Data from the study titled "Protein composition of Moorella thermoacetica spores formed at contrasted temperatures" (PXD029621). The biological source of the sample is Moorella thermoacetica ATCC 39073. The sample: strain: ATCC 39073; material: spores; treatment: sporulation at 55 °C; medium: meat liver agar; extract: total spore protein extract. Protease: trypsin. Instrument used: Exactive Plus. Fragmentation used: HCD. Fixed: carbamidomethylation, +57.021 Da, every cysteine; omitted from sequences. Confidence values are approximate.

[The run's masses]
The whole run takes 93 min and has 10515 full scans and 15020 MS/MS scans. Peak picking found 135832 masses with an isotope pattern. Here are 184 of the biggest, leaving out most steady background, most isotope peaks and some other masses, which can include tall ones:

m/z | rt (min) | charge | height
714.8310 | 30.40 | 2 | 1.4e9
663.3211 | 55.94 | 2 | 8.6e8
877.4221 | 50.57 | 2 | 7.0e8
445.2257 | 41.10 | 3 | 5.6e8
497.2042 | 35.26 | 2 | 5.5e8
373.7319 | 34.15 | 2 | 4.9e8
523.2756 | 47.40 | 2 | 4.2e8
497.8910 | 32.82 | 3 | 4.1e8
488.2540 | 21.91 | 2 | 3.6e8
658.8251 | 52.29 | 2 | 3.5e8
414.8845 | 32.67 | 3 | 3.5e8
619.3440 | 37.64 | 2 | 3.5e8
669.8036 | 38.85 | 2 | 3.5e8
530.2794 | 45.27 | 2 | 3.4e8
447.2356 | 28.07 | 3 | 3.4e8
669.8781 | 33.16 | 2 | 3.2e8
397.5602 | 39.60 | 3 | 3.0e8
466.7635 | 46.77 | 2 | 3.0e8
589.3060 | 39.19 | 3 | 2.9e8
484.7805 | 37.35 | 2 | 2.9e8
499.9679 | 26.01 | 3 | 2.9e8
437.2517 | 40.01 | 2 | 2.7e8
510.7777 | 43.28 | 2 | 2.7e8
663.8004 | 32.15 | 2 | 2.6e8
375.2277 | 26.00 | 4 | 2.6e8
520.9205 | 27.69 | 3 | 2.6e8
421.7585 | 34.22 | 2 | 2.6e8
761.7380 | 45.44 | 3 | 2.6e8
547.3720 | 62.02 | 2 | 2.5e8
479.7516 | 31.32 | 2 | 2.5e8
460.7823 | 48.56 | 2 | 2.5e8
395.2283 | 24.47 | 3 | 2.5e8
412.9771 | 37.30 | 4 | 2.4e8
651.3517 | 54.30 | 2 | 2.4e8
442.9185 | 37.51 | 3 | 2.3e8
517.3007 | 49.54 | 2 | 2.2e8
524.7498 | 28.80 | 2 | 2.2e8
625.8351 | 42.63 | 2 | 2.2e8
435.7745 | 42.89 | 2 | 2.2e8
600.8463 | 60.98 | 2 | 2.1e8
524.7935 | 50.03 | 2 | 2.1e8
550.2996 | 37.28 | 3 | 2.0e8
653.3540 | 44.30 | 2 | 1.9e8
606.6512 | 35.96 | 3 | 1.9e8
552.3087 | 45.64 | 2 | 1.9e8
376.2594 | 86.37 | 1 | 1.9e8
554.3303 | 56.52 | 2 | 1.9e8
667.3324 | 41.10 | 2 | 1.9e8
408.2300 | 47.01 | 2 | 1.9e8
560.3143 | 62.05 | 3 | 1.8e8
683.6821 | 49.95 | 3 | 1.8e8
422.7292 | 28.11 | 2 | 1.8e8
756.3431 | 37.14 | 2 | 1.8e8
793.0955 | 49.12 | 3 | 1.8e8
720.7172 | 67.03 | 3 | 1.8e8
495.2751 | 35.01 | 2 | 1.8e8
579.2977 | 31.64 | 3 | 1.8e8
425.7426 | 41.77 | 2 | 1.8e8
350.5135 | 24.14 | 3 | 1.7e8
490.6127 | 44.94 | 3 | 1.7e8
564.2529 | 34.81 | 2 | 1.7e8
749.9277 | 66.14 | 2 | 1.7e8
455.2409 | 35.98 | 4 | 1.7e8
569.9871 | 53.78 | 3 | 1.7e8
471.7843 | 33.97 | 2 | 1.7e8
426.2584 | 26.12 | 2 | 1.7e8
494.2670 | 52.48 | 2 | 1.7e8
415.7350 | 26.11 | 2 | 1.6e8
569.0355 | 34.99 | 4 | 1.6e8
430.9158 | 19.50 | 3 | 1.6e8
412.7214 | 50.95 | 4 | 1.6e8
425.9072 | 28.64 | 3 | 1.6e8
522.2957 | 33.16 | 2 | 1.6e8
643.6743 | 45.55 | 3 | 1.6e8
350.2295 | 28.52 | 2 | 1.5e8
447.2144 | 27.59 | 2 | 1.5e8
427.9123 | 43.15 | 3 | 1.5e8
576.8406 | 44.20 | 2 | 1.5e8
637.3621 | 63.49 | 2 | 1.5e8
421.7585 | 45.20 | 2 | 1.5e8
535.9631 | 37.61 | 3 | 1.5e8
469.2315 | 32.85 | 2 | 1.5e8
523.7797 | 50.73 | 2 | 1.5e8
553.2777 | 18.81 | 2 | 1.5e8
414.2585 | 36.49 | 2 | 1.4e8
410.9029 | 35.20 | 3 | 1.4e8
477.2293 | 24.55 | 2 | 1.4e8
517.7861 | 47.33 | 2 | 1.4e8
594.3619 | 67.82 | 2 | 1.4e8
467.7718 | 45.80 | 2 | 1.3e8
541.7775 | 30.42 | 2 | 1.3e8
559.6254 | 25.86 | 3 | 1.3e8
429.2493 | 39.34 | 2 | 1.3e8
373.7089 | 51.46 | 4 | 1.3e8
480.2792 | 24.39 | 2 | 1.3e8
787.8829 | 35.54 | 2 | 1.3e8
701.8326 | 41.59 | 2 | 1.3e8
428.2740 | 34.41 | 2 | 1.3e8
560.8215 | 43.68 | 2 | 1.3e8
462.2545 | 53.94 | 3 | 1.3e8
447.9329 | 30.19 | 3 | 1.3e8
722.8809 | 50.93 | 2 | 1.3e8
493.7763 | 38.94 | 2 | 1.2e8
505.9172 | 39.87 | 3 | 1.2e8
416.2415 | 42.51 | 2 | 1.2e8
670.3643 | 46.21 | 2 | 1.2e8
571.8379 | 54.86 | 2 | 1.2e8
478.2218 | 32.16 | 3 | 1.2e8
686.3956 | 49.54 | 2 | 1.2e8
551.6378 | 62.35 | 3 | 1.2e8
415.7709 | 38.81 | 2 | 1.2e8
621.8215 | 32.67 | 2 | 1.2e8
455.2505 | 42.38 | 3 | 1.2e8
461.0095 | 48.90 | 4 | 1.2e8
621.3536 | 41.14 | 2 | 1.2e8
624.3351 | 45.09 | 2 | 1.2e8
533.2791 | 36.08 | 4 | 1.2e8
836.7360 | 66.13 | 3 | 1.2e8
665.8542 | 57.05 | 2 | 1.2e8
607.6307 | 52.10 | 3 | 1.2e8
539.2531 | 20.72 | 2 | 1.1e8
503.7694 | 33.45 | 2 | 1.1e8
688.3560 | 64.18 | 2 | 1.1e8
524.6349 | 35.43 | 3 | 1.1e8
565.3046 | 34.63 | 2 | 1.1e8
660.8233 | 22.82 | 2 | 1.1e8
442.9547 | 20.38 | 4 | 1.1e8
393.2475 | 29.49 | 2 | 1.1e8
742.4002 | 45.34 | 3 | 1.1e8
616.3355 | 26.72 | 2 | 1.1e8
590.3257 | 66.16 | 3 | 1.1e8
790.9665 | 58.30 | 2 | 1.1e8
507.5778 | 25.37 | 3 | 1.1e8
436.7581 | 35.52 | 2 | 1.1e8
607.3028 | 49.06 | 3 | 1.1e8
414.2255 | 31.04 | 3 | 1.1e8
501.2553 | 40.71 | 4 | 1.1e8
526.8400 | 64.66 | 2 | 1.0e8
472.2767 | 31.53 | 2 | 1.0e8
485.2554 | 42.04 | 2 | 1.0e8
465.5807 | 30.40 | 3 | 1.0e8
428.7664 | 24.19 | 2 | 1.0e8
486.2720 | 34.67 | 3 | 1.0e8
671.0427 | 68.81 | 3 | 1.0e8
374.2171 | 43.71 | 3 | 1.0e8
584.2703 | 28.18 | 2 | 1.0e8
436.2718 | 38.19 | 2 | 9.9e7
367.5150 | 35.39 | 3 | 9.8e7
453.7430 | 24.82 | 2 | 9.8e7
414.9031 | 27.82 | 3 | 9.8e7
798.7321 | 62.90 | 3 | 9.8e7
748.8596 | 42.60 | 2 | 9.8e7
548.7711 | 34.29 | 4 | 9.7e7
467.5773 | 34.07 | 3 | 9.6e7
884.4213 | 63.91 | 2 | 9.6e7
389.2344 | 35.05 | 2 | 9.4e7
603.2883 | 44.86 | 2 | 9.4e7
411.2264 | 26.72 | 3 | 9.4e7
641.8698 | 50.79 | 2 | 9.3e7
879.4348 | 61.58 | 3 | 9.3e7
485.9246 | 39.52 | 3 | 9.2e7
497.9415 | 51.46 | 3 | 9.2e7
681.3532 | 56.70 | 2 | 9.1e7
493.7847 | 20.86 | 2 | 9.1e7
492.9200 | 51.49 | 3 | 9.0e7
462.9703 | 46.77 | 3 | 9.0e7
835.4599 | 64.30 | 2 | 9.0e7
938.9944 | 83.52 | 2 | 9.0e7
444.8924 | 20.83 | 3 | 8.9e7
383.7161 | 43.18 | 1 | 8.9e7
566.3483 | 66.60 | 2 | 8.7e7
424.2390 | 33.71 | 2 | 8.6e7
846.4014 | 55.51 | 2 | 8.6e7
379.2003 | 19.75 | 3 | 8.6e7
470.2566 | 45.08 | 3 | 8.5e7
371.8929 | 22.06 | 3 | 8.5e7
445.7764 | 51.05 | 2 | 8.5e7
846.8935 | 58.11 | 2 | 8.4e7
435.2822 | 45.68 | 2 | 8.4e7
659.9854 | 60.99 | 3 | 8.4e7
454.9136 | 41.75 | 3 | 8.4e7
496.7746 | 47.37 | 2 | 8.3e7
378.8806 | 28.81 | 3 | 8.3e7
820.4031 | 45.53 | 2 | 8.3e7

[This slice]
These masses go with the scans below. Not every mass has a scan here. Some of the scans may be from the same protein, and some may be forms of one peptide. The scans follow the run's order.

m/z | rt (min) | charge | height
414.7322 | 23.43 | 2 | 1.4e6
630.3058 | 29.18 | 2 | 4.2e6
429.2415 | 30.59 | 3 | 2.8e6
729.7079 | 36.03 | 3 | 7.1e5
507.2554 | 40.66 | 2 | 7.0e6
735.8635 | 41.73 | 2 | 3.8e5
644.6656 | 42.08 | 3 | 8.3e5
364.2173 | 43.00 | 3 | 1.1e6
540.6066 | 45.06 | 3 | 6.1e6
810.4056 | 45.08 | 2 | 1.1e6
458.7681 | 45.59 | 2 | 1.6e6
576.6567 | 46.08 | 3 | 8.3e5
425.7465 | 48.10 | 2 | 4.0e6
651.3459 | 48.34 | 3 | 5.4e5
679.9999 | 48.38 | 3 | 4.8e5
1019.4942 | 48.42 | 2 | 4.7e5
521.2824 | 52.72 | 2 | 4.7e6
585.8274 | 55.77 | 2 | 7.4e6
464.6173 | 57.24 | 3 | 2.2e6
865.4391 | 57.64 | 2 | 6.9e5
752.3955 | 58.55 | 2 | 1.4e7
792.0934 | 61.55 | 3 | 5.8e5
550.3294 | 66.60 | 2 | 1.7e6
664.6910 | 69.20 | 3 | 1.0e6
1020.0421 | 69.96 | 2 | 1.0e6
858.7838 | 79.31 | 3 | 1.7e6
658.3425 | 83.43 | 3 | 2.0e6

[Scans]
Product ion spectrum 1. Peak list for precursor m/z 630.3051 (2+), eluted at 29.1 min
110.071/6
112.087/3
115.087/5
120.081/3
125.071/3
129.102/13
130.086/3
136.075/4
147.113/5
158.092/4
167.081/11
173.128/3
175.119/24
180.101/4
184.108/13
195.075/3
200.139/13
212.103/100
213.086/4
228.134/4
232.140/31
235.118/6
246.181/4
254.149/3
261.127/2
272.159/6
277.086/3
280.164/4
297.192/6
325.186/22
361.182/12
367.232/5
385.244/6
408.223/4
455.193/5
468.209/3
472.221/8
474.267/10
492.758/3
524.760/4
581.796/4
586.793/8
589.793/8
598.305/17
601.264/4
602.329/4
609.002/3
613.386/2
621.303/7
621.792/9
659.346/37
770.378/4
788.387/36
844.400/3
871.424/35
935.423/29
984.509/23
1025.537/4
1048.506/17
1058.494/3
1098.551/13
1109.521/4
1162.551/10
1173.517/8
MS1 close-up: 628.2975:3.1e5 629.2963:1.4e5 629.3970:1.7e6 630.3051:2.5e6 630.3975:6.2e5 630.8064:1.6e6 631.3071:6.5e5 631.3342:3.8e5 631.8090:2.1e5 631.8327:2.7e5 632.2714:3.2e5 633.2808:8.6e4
Peak annotations:
175.119 → y1
232.140 → y2
361.182 → y3
474.267 → y4
602.329 → y5
659.346 → y6
788.387 → y7
935.423 → y8
1048.506 → y9
524.760 → y9(2+)
1162.551 → y10
212.103 → b2
325.186 → b3
472.221 → b4
601.264 → b5
158.092 → y1-NH3
770.378 → y7-H2O
871.424 → y8-CH4SO
984.509 → y9-CH4SO
492.758 → y9-CH4SO(2+)
1098.551 → y10-CH4SO
195.075 → b2-NH3
408.223 → b4-CH4SO
455.193 → b4-NH3
184.108 → a2
297.192 → a3
598.305 → prec-CH4SO(2+)
621.303 → prec-H2O(2+)
621.792 → prec-NH3(2+)
200.139 → NI-CO internal
228.134 → NI internal
261.127 → IM[Oxidation] internal
277.086 → M[Oxidation]E internal
112.087 → Imm-R-NH3
Best hit: PNIM[Oxidation]EGQLEGR
Conf.: 99%
Alternative assignments: nothing close

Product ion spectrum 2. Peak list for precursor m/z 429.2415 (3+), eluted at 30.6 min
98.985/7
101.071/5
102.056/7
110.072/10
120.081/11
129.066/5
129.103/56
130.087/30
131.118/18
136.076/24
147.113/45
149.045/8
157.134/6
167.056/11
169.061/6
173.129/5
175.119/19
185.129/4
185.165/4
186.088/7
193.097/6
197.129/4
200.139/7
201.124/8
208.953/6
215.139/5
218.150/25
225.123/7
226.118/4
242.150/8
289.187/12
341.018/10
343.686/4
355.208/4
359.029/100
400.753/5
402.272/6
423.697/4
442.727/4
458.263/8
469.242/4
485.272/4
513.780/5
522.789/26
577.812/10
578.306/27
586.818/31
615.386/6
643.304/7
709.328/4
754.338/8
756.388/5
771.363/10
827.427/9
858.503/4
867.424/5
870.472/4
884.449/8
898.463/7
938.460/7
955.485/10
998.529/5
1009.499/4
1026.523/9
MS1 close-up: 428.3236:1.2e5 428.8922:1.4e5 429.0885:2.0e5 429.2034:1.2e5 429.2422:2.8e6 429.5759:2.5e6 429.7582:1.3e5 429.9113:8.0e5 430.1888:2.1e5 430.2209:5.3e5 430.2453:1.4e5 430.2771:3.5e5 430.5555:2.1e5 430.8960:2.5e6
Peak annotations:
147.113 → y1
218.150 → y2
289.187 → y3
402.272 → y4
400.753 → y7(2+)
458.263 → y8(2+)
522.789 → y9(2+)
586.818 → y10(2+)
242.150 → b2
884.449 → b7
442.727 → b7(2+)
129.103 → y1-H2O
130.087 → y1-NH3
200.139 → y2-H2O
201.124 → y2-NH3
513.780 → y9-H2O(2+)
577.812 → y10-H2O(2+)
578.306 → y10-NH3(2+)
225.123 → b2-NH3
867.424 → b7-NH3
101.071 → Imm-Q
102.056 → Imm-E
Best hit: IQEDRLEIAAK
Conf.: 99%
Alternative assignments: nothing close

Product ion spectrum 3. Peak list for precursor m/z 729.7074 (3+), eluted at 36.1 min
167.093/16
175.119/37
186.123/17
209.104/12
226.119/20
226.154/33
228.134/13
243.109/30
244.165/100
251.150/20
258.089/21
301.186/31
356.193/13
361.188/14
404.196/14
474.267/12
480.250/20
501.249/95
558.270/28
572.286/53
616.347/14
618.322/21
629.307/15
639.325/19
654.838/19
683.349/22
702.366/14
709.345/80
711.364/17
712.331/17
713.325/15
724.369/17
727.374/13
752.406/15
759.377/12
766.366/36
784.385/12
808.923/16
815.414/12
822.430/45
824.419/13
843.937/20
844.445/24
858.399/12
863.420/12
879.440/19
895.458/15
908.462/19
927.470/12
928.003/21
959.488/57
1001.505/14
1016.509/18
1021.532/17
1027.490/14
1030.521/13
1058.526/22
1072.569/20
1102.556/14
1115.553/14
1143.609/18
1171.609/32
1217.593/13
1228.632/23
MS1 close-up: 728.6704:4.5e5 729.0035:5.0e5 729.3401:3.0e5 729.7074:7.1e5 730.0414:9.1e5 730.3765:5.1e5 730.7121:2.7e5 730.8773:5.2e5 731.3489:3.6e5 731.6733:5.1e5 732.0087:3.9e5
Peak annotations: no assignments
Best hit: no peptide assigned

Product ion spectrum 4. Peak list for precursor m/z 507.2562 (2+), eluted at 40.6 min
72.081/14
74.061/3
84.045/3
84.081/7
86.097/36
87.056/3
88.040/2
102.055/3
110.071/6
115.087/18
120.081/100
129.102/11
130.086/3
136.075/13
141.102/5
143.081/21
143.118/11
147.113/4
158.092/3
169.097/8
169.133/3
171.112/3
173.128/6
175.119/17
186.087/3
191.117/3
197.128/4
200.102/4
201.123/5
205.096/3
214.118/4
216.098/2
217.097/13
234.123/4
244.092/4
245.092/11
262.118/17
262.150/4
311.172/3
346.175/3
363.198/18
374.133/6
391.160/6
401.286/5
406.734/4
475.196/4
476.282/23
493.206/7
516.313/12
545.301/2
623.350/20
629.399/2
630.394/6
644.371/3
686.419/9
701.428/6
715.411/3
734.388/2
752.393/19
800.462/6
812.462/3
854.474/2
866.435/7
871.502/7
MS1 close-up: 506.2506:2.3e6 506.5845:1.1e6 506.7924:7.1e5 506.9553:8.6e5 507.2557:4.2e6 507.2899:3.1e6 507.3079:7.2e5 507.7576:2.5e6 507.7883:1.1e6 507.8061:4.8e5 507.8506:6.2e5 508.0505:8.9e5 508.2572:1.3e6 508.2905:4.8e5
Peak annotations:
175.119 → y1
262.150 → y2
363.198 → y3
476.282 → y4
623.350 → y5
752.393 → y6
866.435 → y7
262.118 → b2
391.160 → b3
158.092 → y1-NH3
346.175 → y3-NH3
734.388 → y6-H2O
245.092 → b2-NH3
374.133 → b3-NH3
234.123 → a2
216.098 → NE-CO internal
244.092 → NE internal
74.061 → Imm-T
84.045 → Imm-E-H2O
86.097 → Imm-L/I
87.056 → Imm-N
102.055 → Imm-E
120.081 → Imm-F
Best hit: FNEFITSR
Conf.: 99%
Alternative assignments: nothing close
Looks chimeric with: AAANGIDIIR (2+, m/z 507.29): b2 143.081, b3 214.118, y3 401.286, y4 516.313, y5 629.399, y6 686.419, y7 800.462, y8 871.502

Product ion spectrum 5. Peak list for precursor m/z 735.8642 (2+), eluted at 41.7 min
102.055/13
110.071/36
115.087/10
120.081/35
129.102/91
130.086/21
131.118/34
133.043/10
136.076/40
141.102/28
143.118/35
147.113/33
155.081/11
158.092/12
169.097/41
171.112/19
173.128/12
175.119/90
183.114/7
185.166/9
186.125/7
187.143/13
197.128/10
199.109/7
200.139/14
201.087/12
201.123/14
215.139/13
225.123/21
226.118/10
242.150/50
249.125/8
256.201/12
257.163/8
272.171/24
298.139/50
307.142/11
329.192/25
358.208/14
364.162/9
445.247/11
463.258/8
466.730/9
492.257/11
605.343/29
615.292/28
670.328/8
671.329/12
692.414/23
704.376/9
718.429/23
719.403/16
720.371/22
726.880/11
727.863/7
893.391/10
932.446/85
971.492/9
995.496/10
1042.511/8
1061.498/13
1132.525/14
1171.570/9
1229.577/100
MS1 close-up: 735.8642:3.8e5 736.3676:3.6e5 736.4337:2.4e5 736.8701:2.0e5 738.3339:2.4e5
Peak annotations:
175.119 → y1
329.192 → y3
492.257 → y4
605.343 → y5
720.371 → y6
932.446 → y8
466.730 → y8(2+)
1061.498 → y9
1132.525 → y10
1229.577 → y11
615.292 → y11(2+)
242.150 → b2
158.092 → y1-NH3
225.123 → b2-NH3
298.139 → PAE internal
102.055 → Imm-E
136.076 → Imm-Y
Best hit: IQPAEPDDLYPGR
Conf.: 50%
Alternative assignments: LQPAEPDDLYPGR (confidence 50%)
Leucine and isoleucine cannot be told apart here.

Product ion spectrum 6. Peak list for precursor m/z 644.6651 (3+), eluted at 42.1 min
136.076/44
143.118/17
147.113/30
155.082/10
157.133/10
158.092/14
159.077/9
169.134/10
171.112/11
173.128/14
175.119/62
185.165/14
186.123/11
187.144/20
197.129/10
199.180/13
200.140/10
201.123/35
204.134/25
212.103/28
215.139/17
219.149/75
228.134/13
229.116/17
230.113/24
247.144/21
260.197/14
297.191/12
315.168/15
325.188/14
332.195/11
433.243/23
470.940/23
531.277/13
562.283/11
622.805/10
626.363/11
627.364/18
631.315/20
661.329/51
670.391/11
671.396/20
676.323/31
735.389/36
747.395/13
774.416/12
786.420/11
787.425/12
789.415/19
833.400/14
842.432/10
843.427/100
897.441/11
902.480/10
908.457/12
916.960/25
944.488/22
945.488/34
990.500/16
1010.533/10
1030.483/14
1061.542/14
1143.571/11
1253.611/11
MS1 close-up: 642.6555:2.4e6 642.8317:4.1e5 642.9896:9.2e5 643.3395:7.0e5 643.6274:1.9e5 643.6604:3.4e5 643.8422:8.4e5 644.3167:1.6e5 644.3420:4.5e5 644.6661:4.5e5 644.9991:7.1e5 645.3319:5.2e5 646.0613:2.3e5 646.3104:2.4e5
Peak annotations: no assignments
Best hit: not identified

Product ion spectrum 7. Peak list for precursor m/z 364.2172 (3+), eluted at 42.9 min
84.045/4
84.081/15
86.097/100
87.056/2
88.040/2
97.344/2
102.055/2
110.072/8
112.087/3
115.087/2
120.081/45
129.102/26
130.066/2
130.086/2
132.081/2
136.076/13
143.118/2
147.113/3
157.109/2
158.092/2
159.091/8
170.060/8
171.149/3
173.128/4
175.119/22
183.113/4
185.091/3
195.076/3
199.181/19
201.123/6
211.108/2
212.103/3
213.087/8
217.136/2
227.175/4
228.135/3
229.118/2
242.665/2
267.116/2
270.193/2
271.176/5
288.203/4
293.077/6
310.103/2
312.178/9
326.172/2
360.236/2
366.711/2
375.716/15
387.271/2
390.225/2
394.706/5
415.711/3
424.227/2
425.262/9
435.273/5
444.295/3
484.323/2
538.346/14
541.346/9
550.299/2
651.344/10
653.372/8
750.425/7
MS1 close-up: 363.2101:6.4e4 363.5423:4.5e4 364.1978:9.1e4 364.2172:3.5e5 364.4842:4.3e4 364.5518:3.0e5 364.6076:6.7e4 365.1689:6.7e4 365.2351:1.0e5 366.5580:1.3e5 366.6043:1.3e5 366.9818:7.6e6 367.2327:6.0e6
Peak annotations:
175.119 → y1
312.178 → y2
425.262 → y3
538.346 → y4
653.372 → y5
750.425 → y6
375.716 → y6(2+)
227.175 → b2
157.109 → y1-H2O
158.092 → y1-NH3
366.711 → y6-H2O(2+)
424.227 → y7-NH3(2+)
199.181 → a2
185.091 → PD-CO internal
201.123 → DI-CO internal
212.103 → NP internal
213.087 → PD internal
228.135 → LN internal
229.118 → DI internal
326.172 → PDI internal
86.097 → Imm-L/I
87.056 → Imm-N
88.040 → Imm-D
110.072 → Imm-H
112.087 → Imm-R-NH3
Best hit: LLNPDILHR
Conf.: 99%
Alternative assignments: nothing close

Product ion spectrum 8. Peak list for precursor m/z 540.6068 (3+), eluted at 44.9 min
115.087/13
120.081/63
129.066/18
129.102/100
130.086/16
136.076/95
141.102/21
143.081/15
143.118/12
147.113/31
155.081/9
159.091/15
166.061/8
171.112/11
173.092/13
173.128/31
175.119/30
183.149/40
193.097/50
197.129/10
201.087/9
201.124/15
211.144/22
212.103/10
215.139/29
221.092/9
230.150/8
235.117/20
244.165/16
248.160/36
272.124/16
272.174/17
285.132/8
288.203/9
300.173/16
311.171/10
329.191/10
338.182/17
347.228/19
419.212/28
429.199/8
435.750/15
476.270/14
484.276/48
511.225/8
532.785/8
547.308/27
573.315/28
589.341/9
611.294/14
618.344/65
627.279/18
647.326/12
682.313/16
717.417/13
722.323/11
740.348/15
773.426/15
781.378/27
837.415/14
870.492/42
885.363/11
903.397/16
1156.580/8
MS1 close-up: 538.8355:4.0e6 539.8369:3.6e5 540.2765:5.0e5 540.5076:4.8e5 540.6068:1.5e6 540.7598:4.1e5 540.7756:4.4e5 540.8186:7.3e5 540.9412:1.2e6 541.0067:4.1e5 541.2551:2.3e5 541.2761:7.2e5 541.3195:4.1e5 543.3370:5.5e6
Peak annotations:
147.113 → y1
248.160 → y2
347.228 → y3
476.270 → y4
547.308 → y5
618.344 → y6
717.417 → y7
1156.580 → y10
647.326 → y11(2+)
129.066 → b2
611.294 → b6
903.397 → b8
129.102 → y1-H2O
130.086 → y1-NH3
230.150 → y2-H2O
212.103 → b3-H2O
722.323 → b7-H2O
272.124 → AAE internal
120.081 → Imm-F
136.076 → Imm-Y
Best hit: GATPHFEYVAAEVTK
Conf.: 99%
Alternative assignments: nothing close

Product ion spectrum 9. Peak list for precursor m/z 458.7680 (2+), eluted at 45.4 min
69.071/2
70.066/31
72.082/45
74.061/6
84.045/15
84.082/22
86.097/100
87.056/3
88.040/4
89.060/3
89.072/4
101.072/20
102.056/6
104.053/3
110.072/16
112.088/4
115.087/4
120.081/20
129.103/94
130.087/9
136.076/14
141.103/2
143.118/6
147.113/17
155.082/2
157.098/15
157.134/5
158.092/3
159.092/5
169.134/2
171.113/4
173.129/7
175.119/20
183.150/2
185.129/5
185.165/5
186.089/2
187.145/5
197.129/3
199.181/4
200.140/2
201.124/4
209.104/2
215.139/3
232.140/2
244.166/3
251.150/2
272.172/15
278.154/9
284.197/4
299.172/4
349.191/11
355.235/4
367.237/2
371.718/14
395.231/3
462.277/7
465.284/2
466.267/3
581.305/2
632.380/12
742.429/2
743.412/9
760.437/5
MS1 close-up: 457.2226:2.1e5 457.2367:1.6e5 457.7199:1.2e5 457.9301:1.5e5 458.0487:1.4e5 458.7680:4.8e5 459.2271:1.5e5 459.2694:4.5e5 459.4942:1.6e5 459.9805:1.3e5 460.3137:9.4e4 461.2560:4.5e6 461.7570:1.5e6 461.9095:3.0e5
Peak annotations:
147.113 → y1
278.154 → y2
349.191 → y3
462.277 → y4
632.380 → y6
760.437 → y7
157.098 → b2
130.087 → y1-NH3
743.412 → y7-NH3
129.103 → a2
143.118 → GI-CO internal
157.134 → LA-CO internal
158.092 → QG-CO internal
171.113 → GI internal
185.129 → LA internal
186.089 → QG internal
284.197 → GIL internal
299.172 → QGI internal
355.235 → GILA internal
72.082 → Imm-V
84.045 → Imm-Q-NH3
84.082 → Imm-K-NH3
86.097 → Imm-L/I
101.072 → Imm-Q
104.053 → Imm-M
Best hit: GVQGILAMK
Conf.: 99%
Alternative assignments: nothing close

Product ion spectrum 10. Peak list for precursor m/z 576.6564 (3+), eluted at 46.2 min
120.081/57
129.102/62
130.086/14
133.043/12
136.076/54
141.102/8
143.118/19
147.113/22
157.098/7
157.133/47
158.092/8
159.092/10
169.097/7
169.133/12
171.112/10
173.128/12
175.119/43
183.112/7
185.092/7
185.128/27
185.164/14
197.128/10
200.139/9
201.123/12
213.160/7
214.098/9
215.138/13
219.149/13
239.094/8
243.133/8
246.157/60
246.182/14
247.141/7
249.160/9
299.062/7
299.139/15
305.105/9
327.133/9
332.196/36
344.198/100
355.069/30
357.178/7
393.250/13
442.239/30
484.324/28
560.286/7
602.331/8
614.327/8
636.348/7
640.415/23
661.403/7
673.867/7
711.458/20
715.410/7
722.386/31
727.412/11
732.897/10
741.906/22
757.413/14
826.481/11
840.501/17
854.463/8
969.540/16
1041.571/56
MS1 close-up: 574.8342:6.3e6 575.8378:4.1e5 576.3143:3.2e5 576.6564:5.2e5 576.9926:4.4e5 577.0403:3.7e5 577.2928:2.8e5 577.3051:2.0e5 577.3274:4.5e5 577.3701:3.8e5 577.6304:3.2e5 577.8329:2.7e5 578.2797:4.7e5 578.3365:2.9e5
Peak annotations:
175.119 → y1
246.157 → y2
344.198 → y6(2+)
247.141 → b2
1041.571 → b9
741.906 → b13(2+)
158.092 → y1-NH3
732.897 → b13-H2O(2+)
219.149 → a2
442.239 → DIRG internal
120.081 → Imm-F
Best hit: VFLLARPEDIRGDAR
Conf.: 50%
Alternative assignments: nothing close

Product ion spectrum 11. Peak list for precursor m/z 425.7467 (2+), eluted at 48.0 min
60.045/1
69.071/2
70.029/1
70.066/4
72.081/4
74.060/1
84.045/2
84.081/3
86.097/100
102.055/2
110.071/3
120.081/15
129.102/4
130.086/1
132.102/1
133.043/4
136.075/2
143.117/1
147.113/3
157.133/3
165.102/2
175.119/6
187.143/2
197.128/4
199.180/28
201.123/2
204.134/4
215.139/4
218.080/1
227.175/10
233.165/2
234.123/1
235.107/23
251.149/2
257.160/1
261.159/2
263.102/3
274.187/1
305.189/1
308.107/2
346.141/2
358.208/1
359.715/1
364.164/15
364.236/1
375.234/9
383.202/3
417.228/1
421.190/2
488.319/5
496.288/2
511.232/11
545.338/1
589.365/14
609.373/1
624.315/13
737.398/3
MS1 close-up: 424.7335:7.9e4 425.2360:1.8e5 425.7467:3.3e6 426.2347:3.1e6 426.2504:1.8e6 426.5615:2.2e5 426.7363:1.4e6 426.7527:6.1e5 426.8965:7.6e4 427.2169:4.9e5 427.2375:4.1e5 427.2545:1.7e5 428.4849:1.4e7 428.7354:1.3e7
Peak annotations:
147.113 → y1
204.134 → y2
364.164 → y3
511.232 → y4
624.315 → y5
737.398 → y6
227.175 → b2
129.102 → y1-H2O
130.086 → y1-NH3
199.180 → a2
417.228 → prec-NH3(2+)
233.165 → IF-CO internal
261.159 → IF internal
308.107 → FC internal
421.190 → IFC internal
84.081 → Imm-K-NH3
86.097 → Imm-L/I
120.081 → Imm-F
133.043 → Imm-C(cam)
Best hit: ILIFCGK
Conf.: 99%
Alternative assignments: nothing close

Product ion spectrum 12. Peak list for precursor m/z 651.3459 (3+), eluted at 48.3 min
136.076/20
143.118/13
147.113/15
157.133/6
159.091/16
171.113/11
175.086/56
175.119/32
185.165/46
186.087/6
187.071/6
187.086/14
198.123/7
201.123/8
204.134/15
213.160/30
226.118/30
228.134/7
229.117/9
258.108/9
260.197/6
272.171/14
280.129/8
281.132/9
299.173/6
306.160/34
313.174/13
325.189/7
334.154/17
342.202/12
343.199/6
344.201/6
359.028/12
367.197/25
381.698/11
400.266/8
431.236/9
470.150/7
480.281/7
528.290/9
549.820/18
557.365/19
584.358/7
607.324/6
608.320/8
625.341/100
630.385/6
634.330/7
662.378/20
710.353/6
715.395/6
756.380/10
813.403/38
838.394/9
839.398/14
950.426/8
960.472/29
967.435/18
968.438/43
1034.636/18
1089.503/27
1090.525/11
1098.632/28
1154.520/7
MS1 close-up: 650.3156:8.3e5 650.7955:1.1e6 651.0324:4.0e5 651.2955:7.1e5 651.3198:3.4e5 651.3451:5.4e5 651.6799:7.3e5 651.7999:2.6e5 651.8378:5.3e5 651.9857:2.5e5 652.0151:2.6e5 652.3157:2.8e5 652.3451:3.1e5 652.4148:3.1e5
Peak annotations:
175.119 → y1
272.171 → y2
400.266 → y3
1098.632 → y9
549.820 → y9(2+)
662.378 → y11(2+)
171.113 → b2
299.173 → b3
1034.636 → y9-CH4SO
143.118 → a2
Best hit: LGQNSEPQPDLM[Oxidation]LLKPR
Conf.: 90%
Alternative assignments: nothing close
Looks chimeric with: IVEFGMPPAGQR (2+, m/z 651.34): b2 213.160, b3 342.202, y4 431.236, y5 528.290, y6 625.341, y7 756.380, y8 813.403, y9 960.472

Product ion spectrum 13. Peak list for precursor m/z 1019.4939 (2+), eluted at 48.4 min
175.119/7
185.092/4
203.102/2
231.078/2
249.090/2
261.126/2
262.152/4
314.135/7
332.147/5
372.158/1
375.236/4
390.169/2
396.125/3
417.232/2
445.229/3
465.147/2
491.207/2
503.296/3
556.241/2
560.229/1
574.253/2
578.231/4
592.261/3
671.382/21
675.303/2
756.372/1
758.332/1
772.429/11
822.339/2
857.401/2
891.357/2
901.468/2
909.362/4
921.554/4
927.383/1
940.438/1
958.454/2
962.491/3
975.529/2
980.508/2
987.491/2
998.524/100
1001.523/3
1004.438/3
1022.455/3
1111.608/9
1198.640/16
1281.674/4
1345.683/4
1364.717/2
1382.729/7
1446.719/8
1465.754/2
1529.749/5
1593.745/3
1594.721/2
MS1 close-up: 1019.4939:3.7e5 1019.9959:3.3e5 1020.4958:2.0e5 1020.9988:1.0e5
Peak annotations:
175.119 → y1
262.152 → y2
375.236 → y3
503.296 → y5
671.382 → y7
772.429 → y8
901.468 → y9
998.524 → y10
1111.608 → y11
1198.640 → y12
1345.683 → y13
1446.719 → y14
1593.745 → y15
203.102 → b2
332.147 → b3
445.229 → b4
592.261 → b5
927.383 → b8
980.508 → y10-H2O
1281.674 → y13-CH4SO
1382.729 → y14-CH4SO
185.092 → b2-H2O
314.135 → b3-H2O
574.253 → b5-H2O
675.303 → b6-H2O
822.339 → b7-H2O
909.362 → b8-H2O
1022.455 → b9-H2O
417.232 → a4
987.491 → prec-CH4SO(2+)
231.078 → M[Oxidation]T-H2O internal
249.090 → M[Oxidation]T internal
261.126 → IM[Oxidation] internal
372.158 → EIM[Oxidation]-H2O internal
390.169 → EIM[Oxidation] internal
396.125 → M[Oxidation]TM[Oxidation] internal
Best hit: TTEIM[Oxidation]TM[Oxidation]SLPETPAGALSR
Conf.: 99%
Alternative assignments: nothing close

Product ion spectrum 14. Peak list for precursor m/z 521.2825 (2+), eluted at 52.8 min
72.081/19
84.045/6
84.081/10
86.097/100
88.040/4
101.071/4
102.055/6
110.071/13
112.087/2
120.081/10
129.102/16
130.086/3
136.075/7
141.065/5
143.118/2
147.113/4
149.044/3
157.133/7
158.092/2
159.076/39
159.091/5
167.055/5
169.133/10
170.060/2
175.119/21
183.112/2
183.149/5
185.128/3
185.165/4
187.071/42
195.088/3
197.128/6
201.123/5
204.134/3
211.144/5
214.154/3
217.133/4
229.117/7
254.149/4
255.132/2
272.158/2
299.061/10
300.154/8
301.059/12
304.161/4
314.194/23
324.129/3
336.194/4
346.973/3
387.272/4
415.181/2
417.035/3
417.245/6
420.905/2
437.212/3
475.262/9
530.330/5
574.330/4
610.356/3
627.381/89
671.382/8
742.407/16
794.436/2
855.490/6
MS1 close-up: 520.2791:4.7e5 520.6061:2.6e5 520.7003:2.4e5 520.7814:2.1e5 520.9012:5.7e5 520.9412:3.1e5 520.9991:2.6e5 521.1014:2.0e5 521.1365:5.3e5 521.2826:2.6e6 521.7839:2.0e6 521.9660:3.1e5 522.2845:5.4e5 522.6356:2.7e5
Peak annotations:
175.119 → y1
304.161 → y2
417.245 → y3
530.330 → y4
627.381 → y5
314.194 → y5(2+)
742.407 → y6
855.490 → y7
187.071 → b2
300.154 → b3
415.181 → b4
158.092 → y1-NH3
610.356 → y5-NH3
88.040 → a1
159.076 → a2
272.158 → a3
157.133 → AL-CO internal
183.149 → PL-CO internal
185.128 → AL internal
201.123 → LD-CO internal
211.144 → PL internal
229.117 → LD internal
84.045 → Imm-E-H2O
86.097 → Imm-L/I
102.055 → Imm-E
112.087 → Imm-R-NH3
Best hit: DALDPLLER
Conf.: 99%
Alternative assignments: nothing close

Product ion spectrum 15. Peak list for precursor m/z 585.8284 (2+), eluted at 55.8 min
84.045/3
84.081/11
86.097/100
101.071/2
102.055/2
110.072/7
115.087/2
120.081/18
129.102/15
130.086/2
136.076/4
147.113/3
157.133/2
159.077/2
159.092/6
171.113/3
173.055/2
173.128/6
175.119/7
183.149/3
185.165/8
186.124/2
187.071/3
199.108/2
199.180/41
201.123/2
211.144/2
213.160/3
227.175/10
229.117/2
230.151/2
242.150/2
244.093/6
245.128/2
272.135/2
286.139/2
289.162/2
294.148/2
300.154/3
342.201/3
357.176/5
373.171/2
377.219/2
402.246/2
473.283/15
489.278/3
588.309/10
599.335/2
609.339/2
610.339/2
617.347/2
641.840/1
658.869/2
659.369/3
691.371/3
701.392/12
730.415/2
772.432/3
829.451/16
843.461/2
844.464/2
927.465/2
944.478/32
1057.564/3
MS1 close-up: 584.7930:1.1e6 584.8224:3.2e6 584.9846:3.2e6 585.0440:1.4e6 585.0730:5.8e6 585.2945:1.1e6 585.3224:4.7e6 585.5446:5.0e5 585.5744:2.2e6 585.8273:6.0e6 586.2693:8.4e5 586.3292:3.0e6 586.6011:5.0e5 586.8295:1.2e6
Peak annotations:
175.119 → y1
289.162 → y2
402.246 → y3
473.283 → y4
588.309 → y5
701.392 → y6
772.432 → y7
829.451 → y8
944.478 → y9
1057.564 → y10
227.175 → b2
342.201 → b3
272.135 → y2-NH3
199.180 → a2
159.077 → DA-CO internal
173.055 → DG internal
187.071 → DA internal
201.123 → LD-CO internal
229.117 → LD internal
242.150 → GAL internal
244.093 → DGA internal
286.139 → LDG internal
300.154 → ALD internal
357.176 → LDGA internal
86.097 → Imm-L/I
Best hit: LLDGALDALNR
Conf.: 99%
Alternative assignments: nothing close

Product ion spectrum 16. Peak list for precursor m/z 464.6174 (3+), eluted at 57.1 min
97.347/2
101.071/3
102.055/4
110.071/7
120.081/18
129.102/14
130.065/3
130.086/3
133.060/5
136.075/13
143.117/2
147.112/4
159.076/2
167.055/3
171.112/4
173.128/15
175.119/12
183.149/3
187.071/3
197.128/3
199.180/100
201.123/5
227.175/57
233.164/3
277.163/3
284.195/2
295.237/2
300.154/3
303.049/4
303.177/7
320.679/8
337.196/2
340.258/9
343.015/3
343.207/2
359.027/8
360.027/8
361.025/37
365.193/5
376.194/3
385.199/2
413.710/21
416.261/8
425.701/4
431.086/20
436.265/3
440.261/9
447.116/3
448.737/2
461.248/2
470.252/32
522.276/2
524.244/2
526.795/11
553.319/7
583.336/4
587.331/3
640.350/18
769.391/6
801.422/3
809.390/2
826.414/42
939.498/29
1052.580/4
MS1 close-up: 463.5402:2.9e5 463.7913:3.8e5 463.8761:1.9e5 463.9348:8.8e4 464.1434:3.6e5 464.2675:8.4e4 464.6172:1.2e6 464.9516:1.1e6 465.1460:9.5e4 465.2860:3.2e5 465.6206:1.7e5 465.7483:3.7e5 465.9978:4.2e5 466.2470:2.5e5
Peak annotations:
175.119 → y1
303.177 → y2
416.261 → y3
553.319 → y4
277.163 → y4(2+)
640.350 → y5
320.679 → y5(2+)
769.391 → y6
385.199 → y6(2+)
826.414 → y7
413.710 → y7(2+)
939.498 → y8
470.252 → y8(2+)
1052.580 → y9
526.795 → y9(2+)
583.336 → y10(2+)
227.175 → b2
340.258 → b3
376.194 → y6-H2O(2+)
809.390 → y7-NH3
461.248 → y8-H2O(2+)
199.180 → a2
143.117 → LG-CO internal
159.076 → GE-CO internal
171.112 → LG internal
187.071 → GE internal
284.195 → LLG internal
300.154 → LGE internal
101.071 → Imm-Q
102.055 → Imm-E
110.071 → Imm-H
Best hit: LLLLLGESHLQR
Conf.: 99%
Alternative assignments: nothing close

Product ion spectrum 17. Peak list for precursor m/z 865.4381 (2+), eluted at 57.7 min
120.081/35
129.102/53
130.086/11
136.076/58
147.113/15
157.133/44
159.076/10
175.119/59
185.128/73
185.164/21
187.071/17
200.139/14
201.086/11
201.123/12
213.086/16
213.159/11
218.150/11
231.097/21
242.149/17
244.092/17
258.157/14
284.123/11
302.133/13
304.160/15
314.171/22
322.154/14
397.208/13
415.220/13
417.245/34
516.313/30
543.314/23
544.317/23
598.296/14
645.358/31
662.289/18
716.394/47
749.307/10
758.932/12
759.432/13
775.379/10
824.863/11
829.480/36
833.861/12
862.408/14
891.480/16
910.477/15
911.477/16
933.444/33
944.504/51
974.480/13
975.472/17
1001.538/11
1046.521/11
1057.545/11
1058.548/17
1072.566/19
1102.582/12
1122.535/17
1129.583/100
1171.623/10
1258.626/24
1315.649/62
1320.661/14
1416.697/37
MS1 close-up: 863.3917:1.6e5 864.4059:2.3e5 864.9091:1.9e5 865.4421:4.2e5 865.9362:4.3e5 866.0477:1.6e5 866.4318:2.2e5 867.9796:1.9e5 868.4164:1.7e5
Peak annotations:
175.119 → y1
304.160 → y2
417.245 → y3
516.313 → y4
645.358 → y5
716.394 → y6
829.480 → y7
944.504 → y8
1072.566 → y9
1129.583 → y10
1258.626 → y11
1315.649 → y12
1416.697 → y13
185.128 → b2
314.171 → b3
415.220 → b4
397.208 → b4-H2O
157.133 → a2
159.076 → TG internal
185.164 → VL-CO internal
187.071 → GE internal
201.086 → AE internal
213.086 → ET-H2O internal
213.159 → VL internal
231.097 → ET internal
244.092 → QD internal
284.123 → AET-H2O internal
302.133 → AET internal
Best hit: LAETGEGQDLAEVLER
Conf.: 99%
Alternative assignments: nothing close

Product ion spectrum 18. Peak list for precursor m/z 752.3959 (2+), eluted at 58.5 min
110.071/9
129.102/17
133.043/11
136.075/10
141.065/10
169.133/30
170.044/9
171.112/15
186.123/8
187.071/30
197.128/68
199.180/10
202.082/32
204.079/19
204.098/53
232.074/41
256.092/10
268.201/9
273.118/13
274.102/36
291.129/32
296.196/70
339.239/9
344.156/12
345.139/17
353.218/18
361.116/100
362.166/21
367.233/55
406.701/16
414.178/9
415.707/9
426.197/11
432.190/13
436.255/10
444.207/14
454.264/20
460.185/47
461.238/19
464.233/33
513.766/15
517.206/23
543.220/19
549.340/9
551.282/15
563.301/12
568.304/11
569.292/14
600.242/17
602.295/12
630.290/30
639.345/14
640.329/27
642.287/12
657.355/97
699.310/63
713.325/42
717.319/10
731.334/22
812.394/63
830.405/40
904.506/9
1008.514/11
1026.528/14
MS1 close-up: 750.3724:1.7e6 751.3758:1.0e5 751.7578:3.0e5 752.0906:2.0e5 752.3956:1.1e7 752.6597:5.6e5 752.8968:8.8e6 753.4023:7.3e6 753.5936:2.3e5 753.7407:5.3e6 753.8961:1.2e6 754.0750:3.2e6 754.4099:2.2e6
Peak annotations: no assignments
Best hit: unassigned

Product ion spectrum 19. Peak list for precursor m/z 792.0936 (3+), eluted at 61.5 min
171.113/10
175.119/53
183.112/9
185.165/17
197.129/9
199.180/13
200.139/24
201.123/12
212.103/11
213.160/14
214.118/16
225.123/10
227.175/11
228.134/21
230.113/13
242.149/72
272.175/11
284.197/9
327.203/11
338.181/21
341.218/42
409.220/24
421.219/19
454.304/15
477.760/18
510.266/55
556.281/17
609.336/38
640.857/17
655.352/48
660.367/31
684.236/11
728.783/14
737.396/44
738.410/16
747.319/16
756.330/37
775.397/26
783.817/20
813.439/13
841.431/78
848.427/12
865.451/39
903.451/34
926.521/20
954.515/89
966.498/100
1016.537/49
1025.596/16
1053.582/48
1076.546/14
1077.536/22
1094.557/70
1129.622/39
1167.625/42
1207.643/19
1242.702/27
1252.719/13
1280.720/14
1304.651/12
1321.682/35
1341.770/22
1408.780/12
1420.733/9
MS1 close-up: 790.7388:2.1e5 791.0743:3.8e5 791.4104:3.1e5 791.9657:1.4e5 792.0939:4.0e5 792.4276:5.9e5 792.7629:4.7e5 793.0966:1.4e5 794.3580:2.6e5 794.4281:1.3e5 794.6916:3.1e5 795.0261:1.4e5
Peak annotations:
175.119 → y1
338.181 → y2
409.220 → y3
510.266 → y4
609.336 → y5
737.396 → y6
865.451 → y7
966.498 → y8
1094.557 → y9
1207.643 → y10
1321.682 → y11
556.281 → b5
655.352 → b6
841.431 → b7
421.219 → b7(2+)
954.515 → b8
477.760 → b8(2+)
1053.582 → b9
1167.625 → b10
1280.720 → b11
640.857 → b11(2+)
1408.780 → b12
848.427 → y7-NH3
1076.546 → y9-H2O
1077.536 → y9-NH3
1304.651 → y11-NH3
813.439 → a7
926.521 → a8
1252.719 → a11
183.112 → VT-H2O internal
185.165 → LV-CO internal
200.139 → NL-CO internal
201.123 → VT internal
212.103 → QT-H2O internal
213.160 → LV internal
214.118 → VN internal
228.134 → NL internal
230.113 → QT internal
242.149 → LQ internal
327.203 → LVN internal
Best hit: GRVNEVWLVNLQTQQVTAYR
Conf.: 99%
Alternative assignments: nothing close

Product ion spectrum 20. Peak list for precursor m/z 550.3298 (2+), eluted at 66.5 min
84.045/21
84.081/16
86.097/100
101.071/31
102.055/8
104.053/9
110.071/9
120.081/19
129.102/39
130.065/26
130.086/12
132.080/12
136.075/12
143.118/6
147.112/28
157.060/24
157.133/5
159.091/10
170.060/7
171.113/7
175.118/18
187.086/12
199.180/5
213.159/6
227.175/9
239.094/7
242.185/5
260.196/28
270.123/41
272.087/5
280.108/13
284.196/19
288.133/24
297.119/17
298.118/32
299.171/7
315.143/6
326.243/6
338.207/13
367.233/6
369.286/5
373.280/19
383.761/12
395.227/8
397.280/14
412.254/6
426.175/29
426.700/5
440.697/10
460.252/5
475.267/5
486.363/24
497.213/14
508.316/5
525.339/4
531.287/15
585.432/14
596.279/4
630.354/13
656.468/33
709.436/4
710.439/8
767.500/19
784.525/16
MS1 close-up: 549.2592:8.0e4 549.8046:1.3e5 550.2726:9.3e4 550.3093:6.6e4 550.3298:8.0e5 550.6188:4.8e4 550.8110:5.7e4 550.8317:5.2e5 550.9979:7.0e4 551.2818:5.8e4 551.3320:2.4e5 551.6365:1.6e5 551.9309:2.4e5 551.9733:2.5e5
Peak annotations:
147.112 → y1
260.196 → y2
373.280 → y3
486.363 → y4
585.432 → y5
656.468 → y6
784.525 → y7
129.102 → y1-H2O
130.086 → y1-NH3
242.185 → y2-H2O
767.500 → y7-NH3
298.118 → b2-H2O
426.175 → b3-H2O
497.213 → b4-H2O
596.279 → b5-H2O
102.055 → a1
288.133 → a2
143.118 → AV-CO internal
171.113 → AV internal
199.180 → LL-CO internal
213.159 → VL internal
227.175 → LL internal
284.196 → AVL internal
299.171 → QAV internal
315.143 → WQ internal
326.243 → VLL internal
397.280 → AVLL internal
412.254 → QAVL internal
84.045 → Imm-E-H2O
84.081 → Imm-K-NH3
86.097 → Imm-L/I
101.071 → Imm-Q
159.091 → Imm-W
Best hit: EWQAVLLLK
Conf.: 99%
Alternative assignments: nothing close

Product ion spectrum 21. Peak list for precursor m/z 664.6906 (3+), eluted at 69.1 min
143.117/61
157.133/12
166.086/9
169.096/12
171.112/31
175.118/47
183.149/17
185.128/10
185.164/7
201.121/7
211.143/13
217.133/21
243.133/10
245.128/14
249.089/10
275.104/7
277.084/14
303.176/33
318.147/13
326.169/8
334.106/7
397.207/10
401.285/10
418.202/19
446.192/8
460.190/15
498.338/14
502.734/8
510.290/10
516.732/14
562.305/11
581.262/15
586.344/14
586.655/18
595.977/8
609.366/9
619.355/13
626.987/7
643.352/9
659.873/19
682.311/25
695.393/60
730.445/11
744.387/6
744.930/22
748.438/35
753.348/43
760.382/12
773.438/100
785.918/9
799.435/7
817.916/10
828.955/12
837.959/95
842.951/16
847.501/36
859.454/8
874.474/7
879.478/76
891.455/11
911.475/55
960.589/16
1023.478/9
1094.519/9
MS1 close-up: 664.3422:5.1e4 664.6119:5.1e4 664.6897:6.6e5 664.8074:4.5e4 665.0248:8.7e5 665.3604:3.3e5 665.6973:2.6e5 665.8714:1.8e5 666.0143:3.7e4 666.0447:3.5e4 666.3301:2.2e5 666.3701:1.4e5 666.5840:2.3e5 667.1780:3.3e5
Peak annotations:
175.118 → y1
401.285 → y3
498.338 → y4
748.438 → y6
847.501 → y7
960.589 → y8
744.387 → y13(2+)
817.916 → y14(2+)
891.455 → y15(2+)
626.987 → y16(3+)
211.143 → b2
516.732 → b9(2+)
785.918 → y14-CH4SO(2+)
859.454 → y15-CH4SO(2+)
183.149 → a2
643.352 → prec-CH4SO(3+)
Best hit: IPFFM[Oxidation]GGEHLVSYPLIR
Conf.: 90%
Alternative assignments: AVM[Oxidation]EGVAFGLRDSLELLR (confidence 5%)
More than one peptide fits the precursor and some of the fragments.

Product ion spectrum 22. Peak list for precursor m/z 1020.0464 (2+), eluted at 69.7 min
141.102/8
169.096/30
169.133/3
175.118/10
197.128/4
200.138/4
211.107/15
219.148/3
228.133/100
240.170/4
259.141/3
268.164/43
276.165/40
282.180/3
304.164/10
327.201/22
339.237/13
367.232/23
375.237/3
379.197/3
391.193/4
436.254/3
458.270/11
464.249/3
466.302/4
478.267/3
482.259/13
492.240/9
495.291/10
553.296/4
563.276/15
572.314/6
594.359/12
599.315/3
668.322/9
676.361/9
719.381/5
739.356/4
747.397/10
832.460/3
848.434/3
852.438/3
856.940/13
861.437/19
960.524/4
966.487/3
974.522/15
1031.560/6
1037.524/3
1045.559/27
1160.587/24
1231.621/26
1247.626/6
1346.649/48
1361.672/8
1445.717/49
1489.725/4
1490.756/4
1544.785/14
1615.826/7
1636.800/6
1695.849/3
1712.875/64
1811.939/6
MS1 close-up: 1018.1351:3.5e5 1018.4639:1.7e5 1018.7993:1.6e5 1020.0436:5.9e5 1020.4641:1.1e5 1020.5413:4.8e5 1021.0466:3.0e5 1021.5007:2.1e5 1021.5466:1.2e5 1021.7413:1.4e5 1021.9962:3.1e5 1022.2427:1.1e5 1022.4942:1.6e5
Peak annotations:
175.118 → y1
276.165 → y2
391.193 → y3
492.240 → y4
563.276 → y5
676.361 → y6
747.397 → y7
861.437 → y8
974.522 → y9
1045.559 → y10
1160.587 → y11
1231.621 → y12
1346.649 → y13
1445.717 → y14
1544.785 → y15
1615.826 → y16
1712.875 → y17
856.940 → y17(2+)
1811.939 → y18
228.133 → b2
327.201 → b3
495.291 → b5
594.359 → b6
259.141 → y2-NH3
1695.849 → y17-NH3
848.434 → y17-NH3(2+)
211.107 → b2-NH3
478.267 → b5-NH3
200.138 → a2
141.102 → PA-CO internal
169.096 → PA internal
169.133 → VP-CO internal
197.128 → VP internal
268.164 → VPA internal
367.232 → VPAV internal
482.259 → PAVVD internal
553.296 → PAVVDA internal
Best hit: VQVPAVVDADALNALATDTR
Conf.: 99%
Alternative assignments: nothing close

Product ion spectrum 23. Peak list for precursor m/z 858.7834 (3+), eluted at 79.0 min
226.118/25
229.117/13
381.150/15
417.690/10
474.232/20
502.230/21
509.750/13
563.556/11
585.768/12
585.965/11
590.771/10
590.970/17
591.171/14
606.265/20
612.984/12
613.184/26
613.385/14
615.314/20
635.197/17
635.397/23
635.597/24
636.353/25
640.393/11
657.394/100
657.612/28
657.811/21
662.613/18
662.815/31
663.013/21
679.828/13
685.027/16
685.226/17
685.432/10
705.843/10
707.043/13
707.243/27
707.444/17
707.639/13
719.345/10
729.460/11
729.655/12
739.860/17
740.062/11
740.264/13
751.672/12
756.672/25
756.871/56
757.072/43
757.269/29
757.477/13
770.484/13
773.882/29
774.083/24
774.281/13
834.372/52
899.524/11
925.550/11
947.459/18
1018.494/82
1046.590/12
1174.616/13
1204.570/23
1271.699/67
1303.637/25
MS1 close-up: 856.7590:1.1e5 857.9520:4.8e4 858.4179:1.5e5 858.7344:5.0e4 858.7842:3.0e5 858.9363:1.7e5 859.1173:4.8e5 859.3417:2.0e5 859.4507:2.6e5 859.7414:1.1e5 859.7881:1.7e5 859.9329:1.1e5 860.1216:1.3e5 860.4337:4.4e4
Peak annotations:
657.394 → y6
770.484 → y7
899.524 → y8
1046.590 → y9
1271.699 → y12
636.353 → y12(2+)
381.150 → b4
606.265 → b7
719.345 → b8
834.372 → b9
417.690 → b9(2+)
947.459 → b10
474.232 → b10(2+)
1018.494 → b11
509.750 → b11(2+)
1204.570 → b12
1303.637 → b13
226.118 → PGA internal
502.230 → PGAFE internal
615.314 → PGAFEI internal
Best hit: HGADPGAIDIAWVPGAFEIPLTAQK
Conf.: 99%
Alternative assignments: nothing close

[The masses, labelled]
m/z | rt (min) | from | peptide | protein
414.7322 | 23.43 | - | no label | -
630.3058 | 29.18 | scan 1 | PNIM[Oxidation]EGQLEGR | ribH
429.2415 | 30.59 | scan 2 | IQEDRLEIAAK | nnr
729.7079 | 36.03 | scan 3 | no label | -
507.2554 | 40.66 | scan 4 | FNEFITSR | ribH
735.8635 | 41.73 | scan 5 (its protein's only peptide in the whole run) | IQPAEPDDLYPGR (I or L uncertain) | Pseudouridylate synthase (Q2RHP3) (rests on one peptide)
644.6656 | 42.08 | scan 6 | no label | -
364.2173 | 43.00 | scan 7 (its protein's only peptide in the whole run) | LLNPDILHR | threonine-phosphate decarboxylase (Q2RJH1) (rests on one peptide)
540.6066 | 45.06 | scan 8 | GATPHFEYVAAEVTK | ribH
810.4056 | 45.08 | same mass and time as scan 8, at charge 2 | GATPHFEYVAAEVTK | ribH
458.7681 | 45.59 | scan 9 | GVQGILAMK | nnr
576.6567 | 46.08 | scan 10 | VFLLARPEDIRGDAR (uncertain) | nnr, if the peptide is right
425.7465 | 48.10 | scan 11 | ILIFCGK | nnr
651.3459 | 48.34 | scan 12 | LGQNSEPQPDLM[Oxidation]LLKPR | Putative restriction endonuclease domain-containing protein (Q2RKF8)
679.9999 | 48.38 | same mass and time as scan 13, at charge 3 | TTEIM[Oxidation]TM[Oxidation]SLPETPAGALSR | nnr
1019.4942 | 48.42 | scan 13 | TTEIM[Oxidation]TM[Oxidation]SLPETPAGALSR | nnr
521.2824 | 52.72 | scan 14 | DALDPLLER | nnr
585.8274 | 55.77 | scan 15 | LLDGALDALNR | ribH
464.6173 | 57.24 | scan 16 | LLLLLGESHLQR | nnr
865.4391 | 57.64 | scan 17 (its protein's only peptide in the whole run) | LAETGEGQDLAEVLER | DUF4446 domain-containing protein (Q2RFJ7) (rests on one peptide)
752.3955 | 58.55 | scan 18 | no label | -
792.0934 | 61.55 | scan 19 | GRVNEVWLVNLQTQQVTAYR | Putative restriction endonuclease domain-containing protein (Q2RKF8)
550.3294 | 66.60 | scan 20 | EWQAVLLLK | nnr
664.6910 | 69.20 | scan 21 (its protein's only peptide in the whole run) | IPFFM[Oxidation]GGEHLVSYPLIR | Agmatinase (Q2RHH4) (rests on one peptide)
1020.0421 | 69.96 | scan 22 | VQVPAVVDADALNALATDTR | nnr
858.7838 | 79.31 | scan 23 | HGADPGAIDIAWVPGAFEIPLTAQK | ribH
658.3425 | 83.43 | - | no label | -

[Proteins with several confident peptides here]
- Scans 1, 4, 8, 15 and 23: 5 peptides of 6,7-dimethyl-8-ribityllumazine synthase (ribH, Q2RK04). These scans cover residues 2-12, 23-66 and 84-98 of its 155 residues.
- Scans 2, 9, 11, 13, 14, 16, 20 and 22: 8 peptides of Bifunctional NAD(P)H-hydrate repair enzyme Nnr (nnr, Q2RGI2). These scans cover residues 52-58, 108-119, 290-326, 356-375, 404-414 and 418-426 of its 530 residues. Scan 10 may belong here too.
- Scans 12 and 19: 2 peptides of Putative restriction endonuclease domain-containing protein (Moth_0763, Q2RKF8). These scans cover residues 77-93 and 132-151 of its 189 residues.